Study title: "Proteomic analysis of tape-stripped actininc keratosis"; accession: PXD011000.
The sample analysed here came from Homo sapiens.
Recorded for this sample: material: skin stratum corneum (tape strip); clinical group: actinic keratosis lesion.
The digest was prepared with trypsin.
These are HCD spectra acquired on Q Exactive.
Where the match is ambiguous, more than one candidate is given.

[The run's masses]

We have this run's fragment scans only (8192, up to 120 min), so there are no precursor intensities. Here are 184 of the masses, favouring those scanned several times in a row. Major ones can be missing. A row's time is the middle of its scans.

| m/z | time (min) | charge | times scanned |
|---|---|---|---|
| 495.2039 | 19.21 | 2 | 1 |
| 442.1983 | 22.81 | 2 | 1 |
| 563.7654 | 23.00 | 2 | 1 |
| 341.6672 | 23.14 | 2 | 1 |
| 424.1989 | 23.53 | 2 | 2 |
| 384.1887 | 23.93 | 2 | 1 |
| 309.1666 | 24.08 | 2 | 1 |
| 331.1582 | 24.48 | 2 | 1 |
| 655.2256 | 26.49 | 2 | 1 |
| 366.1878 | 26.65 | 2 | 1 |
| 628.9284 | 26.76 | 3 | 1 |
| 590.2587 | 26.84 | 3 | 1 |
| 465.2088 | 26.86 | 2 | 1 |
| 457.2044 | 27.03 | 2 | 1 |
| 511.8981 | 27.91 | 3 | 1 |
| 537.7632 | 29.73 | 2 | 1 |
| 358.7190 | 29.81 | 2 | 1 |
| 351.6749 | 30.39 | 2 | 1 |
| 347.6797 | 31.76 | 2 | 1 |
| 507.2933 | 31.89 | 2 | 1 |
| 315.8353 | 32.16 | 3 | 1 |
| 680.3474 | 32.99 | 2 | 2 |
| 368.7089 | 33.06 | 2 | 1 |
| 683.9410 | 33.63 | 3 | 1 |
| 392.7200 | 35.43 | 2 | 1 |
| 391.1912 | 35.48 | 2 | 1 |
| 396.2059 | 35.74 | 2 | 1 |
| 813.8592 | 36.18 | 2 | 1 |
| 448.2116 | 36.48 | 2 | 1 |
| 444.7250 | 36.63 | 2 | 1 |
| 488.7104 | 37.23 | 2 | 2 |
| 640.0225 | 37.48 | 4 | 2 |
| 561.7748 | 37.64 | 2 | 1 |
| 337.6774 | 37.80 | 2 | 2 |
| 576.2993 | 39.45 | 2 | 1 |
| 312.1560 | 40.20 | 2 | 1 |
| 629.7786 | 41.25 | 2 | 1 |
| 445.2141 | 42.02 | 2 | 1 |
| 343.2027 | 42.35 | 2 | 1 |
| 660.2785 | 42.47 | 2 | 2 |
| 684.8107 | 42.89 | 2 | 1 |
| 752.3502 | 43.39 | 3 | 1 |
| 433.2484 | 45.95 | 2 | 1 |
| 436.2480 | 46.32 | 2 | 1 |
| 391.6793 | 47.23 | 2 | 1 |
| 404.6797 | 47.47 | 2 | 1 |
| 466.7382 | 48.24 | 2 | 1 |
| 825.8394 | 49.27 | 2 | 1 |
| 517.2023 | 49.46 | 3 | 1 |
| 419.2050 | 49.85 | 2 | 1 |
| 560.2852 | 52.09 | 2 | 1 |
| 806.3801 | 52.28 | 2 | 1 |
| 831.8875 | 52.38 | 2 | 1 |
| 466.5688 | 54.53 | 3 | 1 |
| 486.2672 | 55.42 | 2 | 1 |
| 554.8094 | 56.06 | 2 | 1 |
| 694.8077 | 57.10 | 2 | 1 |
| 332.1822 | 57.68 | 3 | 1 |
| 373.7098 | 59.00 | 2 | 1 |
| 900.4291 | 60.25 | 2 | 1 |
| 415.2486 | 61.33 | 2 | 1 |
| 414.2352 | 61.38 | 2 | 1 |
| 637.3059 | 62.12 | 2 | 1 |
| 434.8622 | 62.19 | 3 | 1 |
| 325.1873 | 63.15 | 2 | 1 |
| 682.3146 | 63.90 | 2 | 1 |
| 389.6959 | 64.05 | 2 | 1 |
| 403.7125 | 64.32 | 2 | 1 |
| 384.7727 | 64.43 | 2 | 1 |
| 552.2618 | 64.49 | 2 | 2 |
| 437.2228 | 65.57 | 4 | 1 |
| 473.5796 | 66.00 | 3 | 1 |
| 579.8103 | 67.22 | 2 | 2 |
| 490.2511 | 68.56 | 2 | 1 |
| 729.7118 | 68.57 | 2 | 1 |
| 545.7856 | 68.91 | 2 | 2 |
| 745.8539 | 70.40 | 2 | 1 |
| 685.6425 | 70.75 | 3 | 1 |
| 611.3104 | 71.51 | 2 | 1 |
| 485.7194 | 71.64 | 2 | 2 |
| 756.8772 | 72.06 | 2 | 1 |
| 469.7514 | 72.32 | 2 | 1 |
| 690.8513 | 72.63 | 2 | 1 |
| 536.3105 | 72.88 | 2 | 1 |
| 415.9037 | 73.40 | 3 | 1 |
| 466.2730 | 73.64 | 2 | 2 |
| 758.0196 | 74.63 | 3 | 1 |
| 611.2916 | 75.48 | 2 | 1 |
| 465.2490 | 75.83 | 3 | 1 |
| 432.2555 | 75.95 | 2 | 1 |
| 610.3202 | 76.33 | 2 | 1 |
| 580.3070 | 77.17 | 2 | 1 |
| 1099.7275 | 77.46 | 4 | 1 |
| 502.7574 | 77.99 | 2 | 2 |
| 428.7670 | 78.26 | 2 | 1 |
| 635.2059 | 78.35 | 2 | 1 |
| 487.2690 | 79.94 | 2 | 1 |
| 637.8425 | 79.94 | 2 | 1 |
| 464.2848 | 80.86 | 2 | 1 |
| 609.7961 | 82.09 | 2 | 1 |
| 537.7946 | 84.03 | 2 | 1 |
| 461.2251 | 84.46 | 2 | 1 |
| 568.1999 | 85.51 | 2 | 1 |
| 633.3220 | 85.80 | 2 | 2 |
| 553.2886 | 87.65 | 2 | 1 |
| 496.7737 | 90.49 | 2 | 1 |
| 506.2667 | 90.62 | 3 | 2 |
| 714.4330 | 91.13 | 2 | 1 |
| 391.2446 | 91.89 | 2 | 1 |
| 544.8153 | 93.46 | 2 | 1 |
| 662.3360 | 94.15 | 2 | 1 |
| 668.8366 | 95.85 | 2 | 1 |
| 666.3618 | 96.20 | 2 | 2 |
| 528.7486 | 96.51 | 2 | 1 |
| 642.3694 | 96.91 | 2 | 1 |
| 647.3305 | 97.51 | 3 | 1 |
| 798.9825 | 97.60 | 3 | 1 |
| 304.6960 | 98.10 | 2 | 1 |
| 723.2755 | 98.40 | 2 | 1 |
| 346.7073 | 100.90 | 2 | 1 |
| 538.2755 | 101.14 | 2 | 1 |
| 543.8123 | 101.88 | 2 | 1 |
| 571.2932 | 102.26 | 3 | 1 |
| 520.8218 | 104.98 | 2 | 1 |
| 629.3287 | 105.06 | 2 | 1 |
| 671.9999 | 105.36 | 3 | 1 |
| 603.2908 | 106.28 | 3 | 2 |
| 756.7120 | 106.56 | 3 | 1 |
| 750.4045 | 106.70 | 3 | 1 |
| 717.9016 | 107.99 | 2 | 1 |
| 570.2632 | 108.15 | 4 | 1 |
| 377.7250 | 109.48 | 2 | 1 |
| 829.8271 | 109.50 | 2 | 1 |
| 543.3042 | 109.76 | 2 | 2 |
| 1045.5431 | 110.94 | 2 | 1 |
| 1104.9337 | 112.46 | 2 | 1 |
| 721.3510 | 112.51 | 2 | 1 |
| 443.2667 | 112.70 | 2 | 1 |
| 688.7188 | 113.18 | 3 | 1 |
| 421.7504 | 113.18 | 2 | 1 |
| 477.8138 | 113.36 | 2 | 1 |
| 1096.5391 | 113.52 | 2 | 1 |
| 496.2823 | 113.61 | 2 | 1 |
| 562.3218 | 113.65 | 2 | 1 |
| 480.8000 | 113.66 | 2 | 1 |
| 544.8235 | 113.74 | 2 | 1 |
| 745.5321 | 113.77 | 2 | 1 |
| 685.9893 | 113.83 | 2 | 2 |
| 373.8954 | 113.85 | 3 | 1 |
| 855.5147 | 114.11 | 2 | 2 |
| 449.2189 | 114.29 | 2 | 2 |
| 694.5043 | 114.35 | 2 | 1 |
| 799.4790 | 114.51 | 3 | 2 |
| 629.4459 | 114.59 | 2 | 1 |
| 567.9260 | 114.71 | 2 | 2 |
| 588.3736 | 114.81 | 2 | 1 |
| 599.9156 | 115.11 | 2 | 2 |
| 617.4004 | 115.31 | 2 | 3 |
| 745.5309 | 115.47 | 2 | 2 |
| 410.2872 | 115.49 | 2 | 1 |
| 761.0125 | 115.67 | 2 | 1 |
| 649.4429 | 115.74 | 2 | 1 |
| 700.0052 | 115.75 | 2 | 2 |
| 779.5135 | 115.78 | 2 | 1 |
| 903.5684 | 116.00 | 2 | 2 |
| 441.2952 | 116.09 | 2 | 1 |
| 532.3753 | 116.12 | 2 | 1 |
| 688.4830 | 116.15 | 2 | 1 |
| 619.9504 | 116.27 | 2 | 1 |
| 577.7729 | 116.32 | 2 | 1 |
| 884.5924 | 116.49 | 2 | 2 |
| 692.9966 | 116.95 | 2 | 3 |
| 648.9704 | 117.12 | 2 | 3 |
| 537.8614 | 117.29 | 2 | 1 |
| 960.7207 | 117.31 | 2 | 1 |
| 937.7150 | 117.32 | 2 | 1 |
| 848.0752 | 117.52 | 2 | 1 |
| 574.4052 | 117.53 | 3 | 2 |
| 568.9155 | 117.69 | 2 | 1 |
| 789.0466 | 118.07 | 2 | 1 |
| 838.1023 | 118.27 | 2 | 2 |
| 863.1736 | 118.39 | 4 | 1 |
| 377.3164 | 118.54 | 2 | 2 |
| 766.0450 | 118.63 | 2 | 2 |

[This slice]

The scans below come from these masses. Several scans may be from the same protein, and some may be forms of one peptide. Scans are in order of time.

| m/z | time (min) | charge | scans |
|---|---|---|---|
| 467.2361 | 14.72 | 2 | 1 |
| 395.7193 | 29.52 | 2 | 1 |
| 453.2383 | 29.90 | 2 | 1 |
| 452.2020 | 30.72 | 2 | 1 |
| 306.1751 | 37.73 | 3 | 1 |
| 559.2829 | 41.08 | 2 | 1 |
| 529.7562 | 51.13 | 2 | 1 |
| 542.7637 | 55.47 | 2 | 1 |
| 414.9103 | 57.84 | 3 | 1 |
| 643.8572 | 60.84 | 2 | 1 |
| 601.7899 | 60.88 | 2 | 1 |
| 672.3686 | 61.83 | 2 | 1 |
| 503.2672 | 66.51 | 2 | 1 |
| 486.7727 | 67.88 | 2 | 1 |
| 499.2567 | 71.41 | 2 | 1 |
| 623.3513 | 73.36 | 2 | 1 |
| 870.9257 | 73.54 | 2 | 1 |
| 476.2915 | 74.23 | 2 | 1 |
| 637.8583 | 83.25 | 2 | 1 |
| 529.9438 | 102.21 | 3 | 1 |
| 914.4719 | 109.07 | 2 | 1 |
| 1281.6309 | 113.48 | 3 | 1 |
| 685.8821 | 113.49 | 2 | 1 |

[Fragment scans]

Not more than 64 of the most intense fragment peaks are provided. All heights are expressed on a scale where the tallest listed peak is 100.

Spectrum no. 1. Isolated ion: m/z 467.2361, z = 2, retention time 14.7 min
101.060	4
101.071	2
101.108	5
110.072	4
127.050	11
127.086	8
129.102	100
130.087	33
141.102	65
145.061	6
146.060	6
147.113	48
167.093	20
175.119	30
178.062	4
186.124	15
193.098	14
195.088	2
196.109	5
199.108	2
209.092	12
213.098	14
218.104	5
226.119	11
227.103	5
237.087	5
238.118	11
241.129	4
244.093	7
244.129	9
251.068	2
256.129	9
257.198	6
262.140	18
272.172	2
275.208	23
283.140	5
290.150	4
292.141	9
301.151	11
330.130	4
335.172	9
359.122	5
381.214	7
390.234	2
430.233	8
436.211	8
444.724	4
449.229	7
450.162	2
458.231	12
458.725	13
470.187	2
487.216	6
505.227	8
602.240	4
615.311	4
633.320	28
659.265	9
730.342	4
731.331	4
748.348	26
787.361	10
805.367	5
Best match: [Carbamidomethyl]-KDKNEDK - likely
From: Protein S100-A7 (S100A7, P31151) (or a close relative), if the peptide is right
Peak labels:
147.113: y1
262.140: y2
505.227: y4
633.320: y5
748.348: y6
186.124: b1
301.151: b2
787.361: b6
129.102: y1-H2O
130.087: y1-NH3
244.129: y2-H2O
487.216: y4-H2O
615.311: y5-H2O
730.342: y6-H2O
283.140: b2-H2O
458.231: p-H2O++
458.725: p-NH3++
359.122: int NED
101.108: immonium K

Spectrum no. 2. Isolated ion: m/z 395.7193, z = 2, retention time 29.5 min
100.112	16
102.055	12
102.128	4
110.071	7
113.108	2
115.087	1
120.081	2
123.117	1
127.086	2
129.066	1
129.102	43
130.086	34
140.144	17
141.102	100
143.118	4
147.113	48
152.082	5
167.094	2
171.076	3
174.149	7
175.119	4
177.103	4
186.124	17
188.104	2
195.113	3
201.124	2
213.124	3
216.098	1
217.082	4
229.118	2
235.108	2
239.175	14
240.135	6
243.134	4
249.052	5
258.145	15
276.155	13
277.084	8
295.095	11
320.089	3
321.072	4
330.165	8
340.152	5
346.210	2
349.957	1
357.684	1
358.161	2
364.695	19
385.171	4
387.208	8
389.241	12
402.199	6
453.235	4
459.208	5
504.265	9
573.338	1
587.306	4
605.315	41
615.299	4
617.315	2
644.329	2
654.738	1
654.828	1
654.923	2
Best match: not identified

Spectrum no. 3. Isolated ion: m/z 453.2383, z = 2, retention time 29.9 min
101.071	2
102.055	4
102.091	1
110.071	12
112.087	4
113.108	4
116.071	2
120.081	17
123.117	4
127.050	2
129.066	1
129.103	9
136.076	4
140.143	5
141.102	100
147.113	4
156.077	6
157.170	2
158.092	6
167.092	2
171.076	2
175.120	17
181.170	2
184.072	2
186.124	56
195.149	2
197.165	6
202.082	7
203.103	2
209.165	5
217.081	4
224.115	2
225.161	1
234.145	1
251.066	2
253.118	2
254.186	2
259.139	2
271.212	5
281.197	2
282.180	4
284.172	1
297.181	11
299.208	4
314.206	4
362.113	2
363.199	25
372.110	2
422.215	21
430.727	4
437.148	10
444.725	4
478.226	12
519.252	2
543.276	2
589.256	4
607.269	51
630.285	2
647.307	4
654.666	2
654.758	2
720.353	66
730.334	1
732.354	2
Best match: [Carbamidomethyl]-KLEDSTR - likely; K[Carbamidomethyl]LEDSTR - unlikely
From: Desmoplakin (DSP, P15924)
Peak labels (first sequence):
175.120: y1
363.199: y3
478.226: y4
607.269: y5
720.353: y6
186.124: b1
299.208: b2
543.276: b4
158.092: y1-NH3
259.139: y2-NH3
589.256: y5-H2O
281.197: b2-H2O
282.180: b2-NH3
271.212: a2
444.725: p-NH3++
102.055: immonium E
112.087: immonium R-NH3

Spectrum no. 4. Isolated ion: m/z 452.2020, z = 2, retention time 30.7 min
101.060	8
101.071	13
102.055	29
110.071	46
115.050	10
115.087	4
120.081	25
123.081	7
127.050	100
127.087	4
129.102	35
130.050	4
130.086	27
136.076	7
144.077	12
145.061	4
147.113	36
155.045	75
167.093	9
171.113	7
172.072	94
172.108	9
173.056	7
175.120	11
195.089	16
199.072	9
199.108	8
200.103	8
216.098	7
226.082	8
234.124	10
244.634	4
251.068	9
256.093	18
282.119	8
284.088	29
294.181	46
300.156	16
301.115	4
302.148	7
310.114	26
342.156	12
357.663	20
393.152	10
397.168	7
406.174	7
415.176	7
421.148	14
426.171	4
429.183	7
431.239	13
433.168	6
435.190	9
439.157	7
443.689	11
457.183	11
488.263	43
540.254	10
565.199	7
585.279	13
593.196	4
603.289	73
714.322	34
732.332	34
Best match: GNEN[Deamidated]GHFK - confident
From: Desmocollin-3 (DSC3, Q14574)
Peak labels:
147.113: y1
294.181: y2
431.239: y3
488.263: y4
244.634: y4++
603.289: y5
302.148: y5++
732.332: y6
172.072: b2
301.115: b3
129.102: y1-H2O
130.086: y1-NH3
714.322: y6-H2O
357.663: y6-H2O++
415.176: y7-NH3++
155.045: b2-NH3
284.088: b3-NH3
593.196: b6-NH3
144.077: a2
443.689: p-NH3++
145.061: int N[Deamidated]G-CO
167.093: int GH-CO
173.056: int N[Deamidated]G
195.089: int GH
310.114: int N[Deamidated]GH
342.156: int GHF
439.157: int EN[Deamidated]GH
457.183: int N[Deamidated]GHF
102.055: immonium E
110.071: immonium H
120.081: immonium F

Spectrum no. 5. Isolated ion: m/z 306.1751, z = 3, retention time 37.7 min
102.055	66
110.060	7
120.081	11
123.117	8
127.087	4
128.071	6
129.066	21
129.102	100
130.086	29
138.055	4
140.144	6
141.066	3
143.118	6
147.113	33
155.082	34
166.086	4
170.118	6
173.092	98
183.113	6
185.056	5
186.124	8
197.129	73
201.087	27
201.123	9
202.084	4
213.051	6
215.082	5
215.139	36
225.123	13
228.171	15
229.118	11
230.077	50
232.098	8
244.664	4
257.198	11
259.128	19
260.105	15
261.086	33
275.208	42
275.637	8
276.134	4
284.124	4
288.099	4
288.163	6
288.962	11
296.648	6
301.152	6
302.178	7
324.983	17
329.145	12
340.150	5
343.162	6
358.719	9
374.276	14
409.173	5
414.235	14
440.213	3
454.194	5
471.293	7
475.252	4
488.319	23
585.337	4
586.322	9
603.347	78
Best match: AEIDNVKK - confident
From: Keratin, type II cytoskeletal 5 (KRT5, P13647) (or a close relative)
Peak labels:
147.113: y1
275.208: y2
374.276: y3
488.319: y4
244.664: y4++
603.347: y5
302.178: y5++
358.719: y6++
201.087: b2
129.102: y1-H2O
130.086: y1-NH3
257.198: y2-H2O
471.293: y4-NH3
585.337: y5-H2O
586.322: y5-NH3
414.235: y7-H2O++
173.092: a2
329.145: int DNV
343.162: int IDN
102.055: immonium E

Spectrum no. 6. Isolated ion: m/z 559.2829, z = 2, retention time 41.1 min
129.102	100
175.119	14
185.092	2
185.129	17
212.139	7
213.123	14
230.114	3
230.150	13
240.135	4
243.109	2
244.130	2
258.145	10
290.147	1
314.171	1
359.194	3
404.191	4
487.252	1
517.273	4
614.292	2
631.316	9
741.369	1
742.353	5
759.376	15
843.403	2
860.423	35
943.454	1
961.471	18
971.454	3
Best match: [Carbamidomethyl]-SLTQNSAPSR - likely
From: Zinc finger protein 26 (ZNF26, P17031), if the peptide is right
Peak labels:
175.119: y1
517.273: y5
631.316: y6
860.423: y8
258.145: b2
359.194: b3
487.252: b4
943.454: b9
614.292: y6-NH3
741.369: y7-H2O
742.353: y7-NH3
843.403: y8-NH3
240.135: b2-H2O
230.150: a2
185.092: int PS
230.114: int TQ
243.109: int QN

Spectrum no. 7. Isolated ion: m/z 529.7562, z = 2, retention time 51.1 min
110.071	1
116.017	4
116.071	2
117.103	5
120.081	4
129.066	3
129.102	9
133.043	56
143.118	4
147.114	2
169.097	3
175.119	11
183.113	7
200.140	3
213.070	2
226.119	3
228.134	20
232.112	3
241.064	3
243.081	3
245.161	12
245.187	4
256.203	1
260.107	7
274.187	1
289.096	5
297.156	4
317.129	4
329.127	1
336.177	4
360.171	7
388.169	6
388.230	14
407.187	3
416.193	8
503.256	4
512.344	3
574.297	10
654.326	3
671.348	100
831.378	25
Best match: AGVC[Carbamidomethyl]PADNVR - confident
From: WAP four-disulfide core domain protein 12 (WFDC12, Q8WWY7)
Peak labels:
175.119: y1
274.187: y2
388.230: y3
503.256: y4
574.297: y5
671.348: y6
336.177: y6++
831.378: y7
416.193: y7++
129.066: b2
228.134: b3
388.169: b4
654.326: y6-NH3
407.187: y7-H2O++
200.140: a3
360.171: a4
169.097: int PA
232.112: int VC[Carbamidomethyl]-CO
260.107: int VC[Carbamidomethyl]
317.129: int GVC[Carbamidomethyl]
329.127: int C[Carbamidomethyl]PA
133.043: immonium C(cam)

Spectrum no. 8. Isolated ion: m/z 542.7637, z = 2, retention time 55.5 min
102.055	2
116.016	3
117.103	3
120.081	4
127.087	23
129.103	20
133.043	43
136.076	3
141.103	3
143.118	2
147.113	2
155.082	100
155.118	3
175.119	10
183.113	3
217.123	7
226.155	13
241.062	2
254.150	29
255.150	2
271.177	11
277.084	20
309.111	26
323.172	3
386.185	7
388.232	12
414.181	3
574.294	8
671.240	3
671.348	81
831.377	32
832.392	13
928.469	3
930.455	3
Relative to scan 7, this peptide measures about 26.01 Da heavier. Shared peaks include scan 7's y1, y3, y5, y6 and y7. Shifted by that mass: scan 7's b2 to 155.082, b3 to 254.150, b4 to 414.181.
Best match: [Delta:H(2)C(2)]-AGVC[Carbamidomethyl]PADNVR - probable
From: WAP four-disulfide core domain protein 12 (WFDC12, Q8WWY7)
Peak labels:
175.119: y1
388.232: y3
574.294: y5
671.348: y6
831.377: y7
930.455: y8
155.082: b2
254.150: b3
414.181: b4
127.087: a2
226.155: a3
386.185: a4
133.043: immonium C(cam)

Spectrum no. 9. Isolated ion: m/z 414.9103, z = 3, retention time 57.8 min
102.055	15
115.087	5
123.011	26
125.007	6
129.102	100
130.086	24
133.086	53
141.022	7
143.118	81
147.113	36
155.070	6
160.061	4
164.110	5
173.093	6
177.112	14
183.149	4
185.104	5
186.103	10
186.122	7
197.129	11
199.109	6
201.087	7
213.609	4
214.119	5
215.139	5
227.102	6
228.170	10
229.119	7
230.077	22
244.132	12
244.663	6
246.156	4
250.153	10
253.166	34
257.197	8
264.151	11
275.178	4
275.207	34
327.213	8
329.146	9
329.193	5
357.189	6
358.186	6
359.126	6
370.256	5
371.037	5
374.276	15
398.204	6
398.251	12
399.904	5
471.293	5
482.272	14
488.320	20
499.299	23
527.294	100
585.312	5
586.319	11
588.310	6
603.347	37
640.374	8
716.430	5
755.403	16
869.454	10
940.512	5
Against scan 5, the neutral mass is about 326.21 Da heavier. The peaks in common include that scan's y1, y2, y3, y4, y4++ and y5. Shifted by that mass: scan 5's b2 to 527.294 (b4 here).
Best match: [Carbamidomethyl]-LRAEIDNVKK - likely
From: Keratin, type II cytoskeletal 5 (KRT5, P13647) (or a close relative), if the peptide is right
Peak labels:
147.113: y1
275.207: y2
374.276: y3
488.320: y4
244.663: y4++
603.347: y5
716.430: y6
327.213: b2
164.110: b2++
398.251: b3
527.294: b4
264.151: b4++
640.374: b5
755.403: b6
869.454: b7
129.102: y1-H2O
130.086: y1-NH3
257.197: y2-H2O
471.293: y4-NH3
586.319: y5-NH3
143.118: a1
370.256: a3
499.299: a4
173.093: int AE-CO
186.122: int NV-CO
201.087: int AE
214.119: int NV
228.170: int VK
229.119: int ID
230.077: int DN
329.146: int DNV
357.189: int RAE
102.055: immonium E

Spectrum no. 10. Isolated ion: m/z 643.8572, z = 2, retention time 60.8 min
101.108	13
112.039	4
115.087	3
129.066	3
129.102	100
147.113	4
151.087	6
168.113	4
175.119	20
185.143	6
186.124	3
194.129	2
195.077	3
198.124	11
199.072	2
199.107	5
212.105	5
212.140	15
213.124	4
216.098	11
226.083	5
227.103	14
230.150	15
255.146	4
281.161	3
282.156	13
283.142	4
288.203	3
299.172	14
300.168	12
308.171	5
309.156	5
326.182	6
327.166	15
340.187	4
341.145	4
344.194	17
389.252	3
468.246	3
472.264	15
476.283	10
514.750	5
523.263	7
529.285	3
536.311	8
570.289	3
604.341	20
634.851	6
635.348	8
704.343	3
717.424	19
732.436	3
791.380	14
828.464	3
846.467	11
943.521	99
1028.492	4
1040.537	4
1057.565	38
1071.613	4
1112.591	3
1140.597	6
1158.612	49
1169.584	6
Best match: KTNPEIQSTLR - confident
From: Caspase-14 (CASP14, P31944)
Peak labels:
175.119: y1
288.203: y2
389.252: y3
476.283: y4
604.341: y5
717.424: y6
846.467: y7
943.521: y8
472.264: y8++
1057.565: y9
529.285: y9++
1158.612: y10
230.150: b2
344.194: b3
570.289: b5
1112.591: b10
828.464: y7-H2O
1040.537: y9-NH3
1140.597: y10-H2O
212.140: b2-H2O
213.124: b2-NH3
326.182: b3-H2O
327.166: b3-NH3
101.108: a1
634.851: p-H2O++
635.348: p-NH3++
199.107: int PE-CO
212.105: int NP
216.098: int TN
227.103: int PE
340.187: int PEI
341.145: int NPE
468.246: int PEIQ

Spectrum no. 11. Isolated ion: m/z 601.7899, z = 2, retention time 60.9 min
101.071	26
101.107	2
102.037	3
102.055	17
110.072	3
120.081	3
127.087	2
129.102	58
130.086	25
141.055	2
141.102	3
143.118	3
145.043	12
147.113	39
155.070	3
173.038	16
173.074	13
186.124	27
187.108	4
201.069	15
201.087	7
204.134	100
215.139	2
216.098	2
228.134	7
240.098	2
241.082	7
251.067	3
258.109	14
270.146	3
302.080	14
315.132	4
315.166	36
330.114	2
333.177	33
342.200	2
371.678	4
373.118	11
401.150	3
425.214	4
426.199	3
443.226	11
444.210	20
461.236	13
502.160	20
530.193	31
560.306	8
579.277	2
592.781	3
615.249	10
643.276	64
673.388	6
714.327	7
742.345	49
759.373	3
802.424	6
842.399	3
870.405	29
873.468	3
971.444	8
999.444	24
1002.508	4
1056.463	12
Best match: unknown

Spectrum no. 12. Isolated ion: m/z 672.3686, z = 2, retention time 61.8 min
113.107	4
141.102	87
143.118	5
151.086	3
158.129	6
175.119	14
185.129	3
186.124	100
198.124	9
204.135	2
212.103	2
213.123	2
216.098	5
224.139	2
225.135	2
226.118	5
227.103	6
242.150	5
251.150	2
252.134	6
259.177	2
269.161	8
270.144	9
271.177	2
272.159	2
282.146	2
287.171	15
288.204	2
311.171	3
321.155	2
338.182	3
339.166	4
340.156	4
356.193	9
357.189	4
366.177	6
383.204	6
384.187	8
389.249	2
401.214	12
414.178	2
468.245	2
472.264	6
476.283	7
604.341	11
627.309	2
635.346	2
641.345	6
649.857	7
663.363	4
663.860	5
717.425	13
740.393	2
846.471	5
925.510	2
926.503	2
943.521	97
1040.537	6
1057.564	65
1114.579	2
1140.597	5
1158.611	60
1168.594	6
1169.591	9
Relative to scan 10, this peptide measures about 57.02 Da heavier. The peaks in common include scan 10's y4, y5, y6, y7, y8, y8++, y9 and y10. Moved by the same mass: that scan's b2 to 287.171, b3 to 401.214, b5 to 627.309.
Best match: [Carbamidomethyl]-KTNPEIQSTLR - probable
From: Caspase-14 (CASP14, P31944)
Peak labels:
175.119: y1
288.204: y2
389.249: y3
476.283: y4
604.341: y5
717.425: y6
846.471: y7
943.521: y8
472.264: y8++
1057.564: y9
1158.611: y10
186.124: b1
287.171: b2
401.214: b3
627.309: b5
740.393: b6
271.177: y2-NH3
925.510: y8-H2O
1040.537: y9-NH3
1140.597: y10-H2O
269.161: b2-H2O
270.144: b2-NH3
383.204: b3-H2O
384.187: b3-NH3
158.129: a1
259.177: a2
663.363: p-H2O++
663.860: p-NH3++
212.103: int NP
216.098: int TN
227.103: int PE
242.150: int IQ
468.245: int PEIQ

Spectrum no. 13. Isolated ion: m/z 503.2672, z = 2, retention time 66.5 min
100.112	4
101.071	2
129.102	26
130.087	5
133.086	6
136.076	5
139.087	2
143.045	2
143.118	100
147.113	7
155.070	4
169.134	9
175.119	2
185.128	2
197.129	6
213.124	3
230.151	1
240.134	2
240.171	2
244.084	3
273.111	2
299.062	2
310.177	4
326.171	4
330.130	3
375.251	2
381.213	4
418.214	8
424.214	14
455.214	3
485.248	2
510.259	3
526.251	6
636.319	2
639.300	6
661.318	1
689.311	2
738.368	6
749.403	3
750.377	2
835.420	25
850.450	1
Best match: [Carbamidomethyl]-LPVEEAYK - probable
From: Desmoplakin (DSP, P15924)
Peak labels:
147.113: y1
310.177: y2
381.213: y3
510.259: y4
639.300: y5
738.368: y6
835.420: y7
418.214: y7++
129.102: y1-H2O
130.087: y1-NH3
143.118: a1
240.171: a2
169.134: int PV-CO
197.129: int PV
326.171: int PVE
330.130: int EEA
455.214: int PVEE
526.251: int PVEEA
689.311: int PVEEAY
136.076: immonium Y

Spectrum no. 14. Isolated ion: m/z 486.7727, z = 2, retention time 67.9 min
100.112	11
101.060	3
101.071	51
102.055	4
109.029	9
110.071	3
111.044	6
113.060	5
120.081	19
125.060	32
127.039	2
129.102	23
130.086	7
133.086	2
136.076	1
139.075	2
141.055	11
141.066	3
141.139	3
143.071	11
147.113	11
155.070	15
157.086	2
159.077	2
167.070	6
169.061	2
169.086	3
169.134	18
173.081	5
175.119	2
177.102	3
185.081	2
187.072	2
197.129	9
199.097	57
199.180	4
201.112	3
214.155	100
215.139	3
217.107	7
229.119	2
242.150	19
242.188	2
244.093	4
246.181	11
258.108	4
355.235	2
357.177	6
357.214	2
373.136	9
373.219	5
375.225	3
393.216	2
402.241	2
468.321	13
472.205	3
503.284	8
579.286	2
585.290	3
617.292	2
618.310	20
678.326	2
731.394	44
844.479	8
Best match: [Carbamidomethyl]-ALIDQEVK - probable
From: Acyl-protein thioesterase 1 (LYPLA1, O75608)
Peak labels:
147.113: y1
246.181: y2
375.225: y3
503.284: y4
618.310: y5
731.394: y6
844.479: y7
242.150: b2
355.235: b3
129.102: y1-H2O
130.086: y1-NH3
357.214: y3-H2O
101.071: a1
214.155: a2
229.119: int ID
244.093: int DQ
258.108: int QE
357.177: int IDQ
373.136: int DQE
472.205: int DQEV
102.055: immonium E

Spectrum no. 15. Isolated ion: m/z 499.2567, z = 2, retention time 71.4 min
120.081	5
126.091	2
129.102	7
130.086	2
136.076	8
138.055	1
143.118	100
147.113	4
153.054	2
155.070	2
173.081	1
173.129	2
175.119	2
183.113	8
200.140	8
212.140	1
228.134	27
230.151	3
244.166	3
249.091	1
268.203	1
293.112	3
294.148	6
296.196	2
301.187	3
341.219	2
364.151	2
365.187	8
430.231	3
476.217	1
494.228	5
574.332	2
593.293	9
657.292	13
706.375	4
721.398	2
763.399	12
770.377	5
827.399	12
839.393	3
Best match: [Carbamidomethyl]-LGIYEAM[Oxidation]K - probable
From: Desmoplakin (DSP, P15924)
Peak labels:
147.113: y1
294.148: y2
365.187: y3
494.228: y4
657.292: y5
770.377: y6
827.399: y7
228.134: b2
341.219: b3
129.102: y1-H2O
130.086: y1-NH3
230.151: y2-CH4SO
301.187: y3-CH4SO
430.231: y4-CH4SO
476.217: y4-H2O
593.293: y5-CH4SO
706.375: y6-CH4SO
763.399: y7-CH4SO
143.118: a1
200.140: a2
293.112: int YE
364.151: int YEA
136.076: immonium Y

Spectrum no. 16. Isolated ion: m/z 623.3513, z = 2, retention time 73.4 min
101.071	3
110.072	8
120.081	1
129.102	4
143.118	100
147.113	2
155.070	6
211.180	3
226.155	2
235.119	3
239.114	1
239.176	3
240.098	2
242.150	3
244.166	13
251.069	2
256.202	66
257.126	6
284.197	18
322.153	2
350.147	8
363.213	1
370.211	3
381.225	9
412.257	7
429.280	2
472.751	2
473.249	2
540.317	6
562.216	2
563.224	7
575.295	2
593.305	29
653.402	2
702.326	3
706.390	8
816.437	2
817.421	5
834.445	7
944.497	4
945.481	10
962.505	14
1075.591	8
Best match: [Carbamidomethyl]-ILQQIPDHPK - probable
From: Desmocollin-1 (DSC1, Q08554)
Peak labels:
147.113: y1
244.166: y2
381.225: y3
593.305: y5
706.390: y6
834.445: y7
962.505: y8
1075.591: y9
284.197: b2
412.257: b3
540.317: b4
653.402: b5
129.102: y1-H2O
226.155: y2-H2O
363.213: y3-H2O
575.295: y5-H2O
816.437: y7-H2O
817.421: y7-NH3
944.497: y8-H2O
945.481: y8-NH3
472.751: y8-H2O++
473.249: y8-NH3++
143.118: a1
256.202: a2
235.119: int HP
242.150: int LQ
257.126: int QQ
350.147: int PDH
370.211: int LQQ
101.071: immonium Q
110.072: immonium H

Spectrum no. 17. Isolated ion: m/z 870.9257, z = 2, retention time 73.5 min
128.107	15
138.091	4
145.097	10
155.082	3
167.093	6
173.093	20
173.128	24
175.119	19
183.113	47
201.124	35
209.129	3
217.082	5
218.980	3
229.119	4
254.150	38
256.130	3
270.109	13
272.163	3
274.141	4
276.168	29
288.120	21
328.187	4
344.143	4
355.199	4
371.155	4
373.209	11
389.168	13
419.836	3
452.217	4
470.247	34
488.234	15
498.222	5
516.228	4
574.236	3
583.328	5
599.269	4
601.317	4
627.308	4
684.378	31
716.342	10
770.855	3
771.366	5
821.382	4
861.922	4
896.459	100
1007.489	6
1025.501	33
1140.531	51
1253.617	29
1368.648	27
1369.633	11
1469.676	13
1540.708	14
Best match: VTATDLDEPDTLH[Carbamidomethyl]TR - probable
From: Desmocollin-1 (DSC1, Q08554)
Peak labels:
175.119: y1
276.168: y2
470.247: y3
583.328: y4
684.378: y5
896.459: y7
1025.501: y8
1140.531: y9
1253.617: y10
627.308: y10++
1368.648: y11
1469.676: y12
1540.708: y13
770.855: y13++
821.382: y14++
201.124: b2
272.163: b3
373.209: b4
488.234: b5
601.317: b6
716.342: b7
1007.489: y8-H2O
183.113: b2-H2O
254.150: b3-H2O
355.199: b4-H2O
173.128: a2
861.922: p-H2O++
145.097: int TA-CO
155.082: int TA-H2O
173.093: int TA
217.082: int TD
229.119: int DL
256.130: int TAT-H2O
270.109: int ATD-H2O
274.141: int TAT
288.120: int ATD
344.143: int DLD
389.168: int TATD

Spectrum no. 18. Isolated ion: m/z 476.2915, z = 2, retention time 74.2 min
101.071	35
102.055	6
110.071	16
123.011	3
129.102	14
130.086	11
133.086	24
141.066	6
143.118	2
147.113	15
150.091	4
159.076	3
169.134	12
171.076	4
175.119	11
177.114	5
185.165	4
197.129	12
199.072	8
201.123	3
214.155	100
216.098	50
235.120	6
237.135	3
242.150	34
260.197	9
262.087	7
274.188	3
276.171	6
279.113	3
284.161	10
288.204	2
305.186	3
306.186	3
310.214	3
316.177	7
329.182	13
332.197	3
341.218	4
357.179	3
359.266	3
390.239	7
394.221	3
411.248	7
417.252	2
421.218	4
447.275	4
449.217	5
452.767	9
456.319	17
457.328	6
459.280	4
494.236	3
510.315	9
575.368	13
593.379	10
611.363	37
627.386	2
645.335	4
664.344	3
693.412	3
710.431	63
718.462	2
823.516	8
Best match: QLGKAH[Carbamidomethyl]LK - unlikely
From: Rhophilin-1 (RHPN1, Q8TCX5), if the peptide is right
Peak labels:
147.113: y1
260.197: y2
710.431: y6
823.516: y7
242.150: b2
129.102: y1-H2O
130.086: y1-NH3
693.412: y6-NH3
101.071: a1
214.155: a2
394.221: int KAH[Carbamidomethyl]
110.071: immonium H

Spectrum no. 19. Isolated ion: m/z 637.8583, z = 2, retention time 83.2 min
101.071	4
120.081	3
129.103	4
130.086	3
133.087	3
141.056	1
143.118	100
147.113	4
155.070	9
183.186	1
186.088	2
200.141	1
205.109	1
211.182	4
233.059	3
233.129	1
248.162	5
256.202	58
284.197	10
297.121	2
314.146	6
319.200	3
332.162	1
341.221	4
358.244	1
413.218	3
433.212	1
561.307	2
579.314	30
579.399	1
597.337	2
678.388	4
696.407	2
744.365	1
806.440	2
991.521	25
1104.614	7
Best match: [Carbamidomethyl]-ILGQQVPYATK - probable
From: Chitinase-3-like protein 1 (CHI3L1, P36222)
Peak labels:
147.113: y1
248.162: y2
319.200: y3
579.314: y5
678.388: y6
806.440: y7
991.521: y9
1104.614: y10
284.197: b2
341.221: b3
597.337: b5
696.407: b6
129.103: y1-H2O
130.086: y1-NH3
561.307: y5-H2O
143.118: a1
256.202: a2
186.088: int GQ
314.146: int GQQ
332.162: int PYA
413.218: int GQQV
433.212: int PYAT
101.071: immonium Q

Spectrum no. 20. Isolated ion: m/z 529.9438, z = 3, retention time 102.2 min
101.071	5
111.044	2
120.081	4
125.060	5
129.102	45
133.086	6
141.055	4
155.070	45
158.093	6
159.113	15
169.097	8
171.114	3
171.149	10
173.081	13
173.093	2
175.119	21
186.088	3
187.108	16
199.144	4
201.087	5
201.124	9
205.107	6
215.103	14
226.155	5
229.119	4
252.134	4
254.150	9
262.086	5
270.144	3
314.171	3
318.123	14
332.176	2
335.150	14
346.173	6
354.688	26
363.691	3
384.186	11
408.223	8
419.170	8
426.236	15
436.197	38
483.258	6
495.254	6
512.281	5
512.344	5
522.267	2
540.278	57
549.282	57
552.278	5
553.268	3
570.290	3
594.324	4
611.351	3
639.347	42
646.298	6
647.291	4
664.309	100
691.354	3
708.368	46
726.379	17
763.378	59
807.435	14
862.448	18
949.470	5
Best match: [Carbamidomethyl]-VPTANVSVVDLTC[Carbamidomethyl]R - likely
From: Glyceraldehyde-3-phosphate dehydrogenase (GAPDH, P04406), if the peptide is right
Peak labels:
175.119: y1
335.150: y2
436.197: y3
549.282: y4
664.309: y5
763.378: y6
862.448: y7
949.470: y8
254.150: b2
426.236: b4
540.278: b5
639.347: b6
726.379: b7
158.093: y1-NH3
318.123: y2-NH3
419.170: y3-NH3
646.298: y5-H2O
408.223: b4-H2O
522.267: b5-H2O
708.368: b7-H2O
807.435: b8-H2O
129.102: a1
226.155: a2
512.281: a5
611.351: a6
159.113: int VS-CO
169.097: int VS-H2O
171.149: int VV-CO
173.093: int TA
186.088: int AN
187.108: int VS
199.144: int VV
201.124: int DL-CO
215.103: int VD
229.119: int DL
252.134: int PTA-H2O
262.086: int TC[Carbamidomethyl]
270.144: int PTA
314.171: int VVD
384.186: int PTAN
483.258: int PTANV
570.290: int PTANVS

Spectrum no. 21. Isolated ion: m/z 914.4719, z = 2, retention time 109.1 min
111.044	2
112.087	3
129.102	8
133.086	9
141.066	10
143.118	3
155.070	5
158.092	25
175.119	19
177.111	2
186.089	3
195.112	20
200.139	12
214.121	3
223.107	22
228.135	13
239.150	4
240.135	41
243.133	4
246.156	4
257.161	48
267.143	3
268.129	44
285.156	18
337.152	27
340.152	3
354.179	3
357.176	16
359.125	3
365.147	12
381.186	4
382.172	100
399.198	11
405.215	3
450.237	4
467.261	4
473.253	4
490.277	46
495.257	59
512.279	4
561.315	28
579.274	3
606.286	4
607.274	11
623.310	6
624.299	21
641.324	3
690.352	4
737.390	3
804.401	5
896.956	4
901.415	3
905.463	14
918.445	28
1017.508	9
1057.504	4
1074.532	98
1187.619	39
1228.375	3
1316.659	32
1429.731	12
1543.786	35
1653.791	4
Best match: no confident match

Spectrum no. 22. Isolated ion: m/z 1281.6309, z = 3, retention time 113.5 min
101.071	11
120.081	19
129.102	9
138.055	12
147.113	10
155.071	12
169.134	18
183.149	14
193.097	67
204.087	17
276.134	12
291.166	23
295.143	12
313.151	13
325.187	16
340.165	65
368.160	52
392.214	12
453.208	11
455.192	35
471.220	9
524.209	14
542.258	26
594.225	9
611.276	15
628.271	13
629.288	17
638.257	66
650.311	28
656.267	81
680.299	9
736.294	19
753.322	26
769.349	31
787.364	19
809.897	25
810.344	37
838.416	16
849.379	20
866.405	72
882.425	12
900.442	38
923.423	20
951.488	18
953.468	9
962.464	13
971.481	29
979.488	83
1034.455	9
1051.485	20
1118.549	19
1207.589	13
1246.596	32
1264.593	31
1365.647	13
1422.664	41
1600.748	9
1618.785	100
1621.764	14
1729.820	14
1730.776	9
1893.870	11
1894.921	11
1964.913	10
Best match: [Carbamidomethyl]-YFSSNPIIPSQSAASSAIAFQPVGTGGVQLC[Carbamidomethyl]GGGSTGSK - likely
From: Corneodesmosin (CDSN, Q15517), if the peptide is right
Peak labels:
147.113: y1
291.166: y3
392.214: y4
650.311: y8
810.344: y9
923.423: y10
1051.485: y11
1264.593: y14
1365.647: y15
1422.664: y16
1618.785: y18
809.897: y18++
1118.549: y24++
368.160: b2
455.192: b3
656.267: b5
753.322: b6
866.405: b7
979.488: b8
129.102: y1-H2O
453.208: y10-H2O++
1034.455: y11-NH3
1729.820: y19-NH3
524.209: b4-H2O
638.257: b5-H2O
736.294: b6-NH3
849.379: b7-NH3
962.464: b8-NH3
193.097: a1
340.165: a2
628.271: a5
951.488: a8
276.134: int FQ
313.151: int PSQ
325.187: int NPI
471.220: int PSQSA
542.258: int PSQSAA
101.071: immonium Q
120.081: immonium F

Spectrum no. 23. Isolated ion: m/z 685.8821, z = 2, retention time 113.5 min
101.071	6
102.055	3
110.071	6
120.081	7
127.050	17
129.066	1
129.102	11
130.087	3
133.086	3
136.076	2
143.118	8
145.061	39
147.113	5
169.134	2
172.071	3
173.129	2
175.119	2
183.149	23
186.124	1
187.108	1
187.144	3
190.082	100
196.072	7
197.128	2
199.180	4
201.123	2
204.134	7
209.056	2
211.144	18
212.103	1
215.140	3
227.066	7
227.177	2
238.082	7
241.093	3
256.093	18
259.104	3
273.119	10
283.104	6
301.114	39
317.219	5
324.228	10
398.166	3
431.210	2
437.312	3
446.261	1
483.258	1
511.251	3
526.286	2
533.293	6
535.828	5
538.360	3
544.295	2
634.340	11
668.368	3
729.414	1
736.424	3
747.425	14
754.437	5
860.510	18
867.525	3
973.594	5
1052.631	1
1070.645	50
Best match: [Carbamidomethyl]-DQPIILTSELGK - likely; D[Carbamidomethyl]QPIILTSELGK - unlikely
From: Interleukin-36 gamma (IL36G, Q9NZH8), if the peptide is right
Peak labels (first sequence):
147.113: y1
204.134: y2
317.219: y3
446.261: y4
533.293: y5
634.340: y6
747.425: y7
860.510: y8
973.594: y9
1070.645: y10
535.828: y10++
301.114: b2
398.166: b3
511.251: b4
129.102: y1-H2O
130.087: y1-NH3
186.124: y2-H2O
187.108: y2-NH3
729.414: y7-H2O
1052.631: y10-H2O
283.104: b2-H2O
145.061: a1
273.119: a2
483.258: a4
183.149: int PI-CO
187.144: int LT-CO
197.128: int LT-H2O
199.180: int II-CO
211.144: int PI
215.140: int LT
227.177: int II
324.228: int PII
431.210: int LTSE
437.312: int PIIL
538.360: int PIILT
101.071: immonium Q
102.055: immonium E

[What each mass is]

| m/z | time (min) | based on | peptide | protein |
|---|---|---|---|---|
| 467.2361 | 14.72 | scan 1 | [Carbamidomethyl]-KDKNEDK (uncertain) | S100A7 (or a close relative), if the peptide is right |
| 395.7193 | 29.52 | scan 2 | unknown | - |
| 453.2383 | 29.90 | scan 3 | [Carbamidomethyl]-KLEDSTR (site uncertain) | DSP |
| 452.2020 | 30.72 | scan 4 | GNEN[Deamidated]GHFK | DSC3 |
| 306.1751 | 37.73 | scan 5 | AEIDNVKK | KRT5 (or a close relative) |
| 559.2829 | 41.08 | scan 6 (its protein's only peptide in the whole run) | [Carbamidomethyl]-SLTQNSAPSR (uncertain) | ZNF26, if the peptide is right (rests on one peptide) |
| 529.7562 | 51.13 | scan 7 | AGVC[Carbamidomethyl]PADNVR | WFDC12 |
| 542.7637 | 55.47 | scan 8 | [Delta:H(2)C(2)]-AGVC[Carbamidomethyl]PADNVR | WFDC12 |
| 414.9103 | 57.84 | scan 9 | [Carbamidomethyl]-LRAEIDNVKK (uncertain) | KRT5 (or a close relative), if the peptide is right |
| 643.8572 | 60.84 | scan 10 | KTNPEIQSTLR | CASP14 |
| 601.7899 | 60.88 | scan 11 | unknown | - |
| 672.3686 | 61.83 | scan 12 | [Carbamidomethyl]-KTNPEIQSTLR | CASP14 |
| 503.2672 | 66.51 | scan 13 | [Carbamidomethyl]-LPVEEAYK | DSP |
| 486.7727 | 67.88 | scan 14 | [Carbamidomethyl]-ALIDQEVK | LYPLA1 |
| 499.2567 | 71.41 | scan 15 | [Carbamidomethyl]-LGIYEAM[Oxidation]K | DSP |
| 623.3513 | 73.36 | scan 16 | [Carbamidomethyl]-ILQQIPDHPK | DSC1 |
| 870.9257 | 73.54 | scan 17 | VTATDLDEPDTLH[Carbamidomethyl]TR | DSC1 |
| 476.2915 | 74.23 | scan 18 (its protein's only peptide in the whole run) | QLGKAH[Carbamidomethyl]LK (only a guess) | RHPN1, if the peptide is right (rests on one peptide) |
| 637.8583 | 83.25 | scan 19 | [Carbamidomethyl]-ILGQQVPYATK | CHI3L1 |
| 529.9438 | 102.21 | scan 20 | [Carbamidomethyl]-VPTANVSVVDLTC[Carbamidomethyl]R (uncertain) | GAPDH, if the peptide is right |
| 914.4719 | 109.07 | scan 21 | unknown | - |
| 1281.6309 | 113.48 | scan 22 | [Carbamidomethyl]-YFSSNPIIPSQSAASSAIAFQPVGTGGVQLC[Carbamidomethyl]GGGSTGSK (uncertain) | CDSN, if the peptide is right |
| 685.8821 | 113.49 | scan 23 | [Carbamidomethyl]-DQPIILTSELGK (uncertain) | IL36G, if the peptide is right |

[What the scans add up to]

- Scans 3, 13 and 15: 3 peptides of Desmoplakin (DSP, P15924). These scans cover residues 1916-1922, 2272-2279 and 2310-2317 of its 2871 residues.
- Scans 16 and 17: 2 peptides of Desmocollin-1 (DSC1, Q08554). These scans cover residues 264-278 and 283-292 of its 894 residues.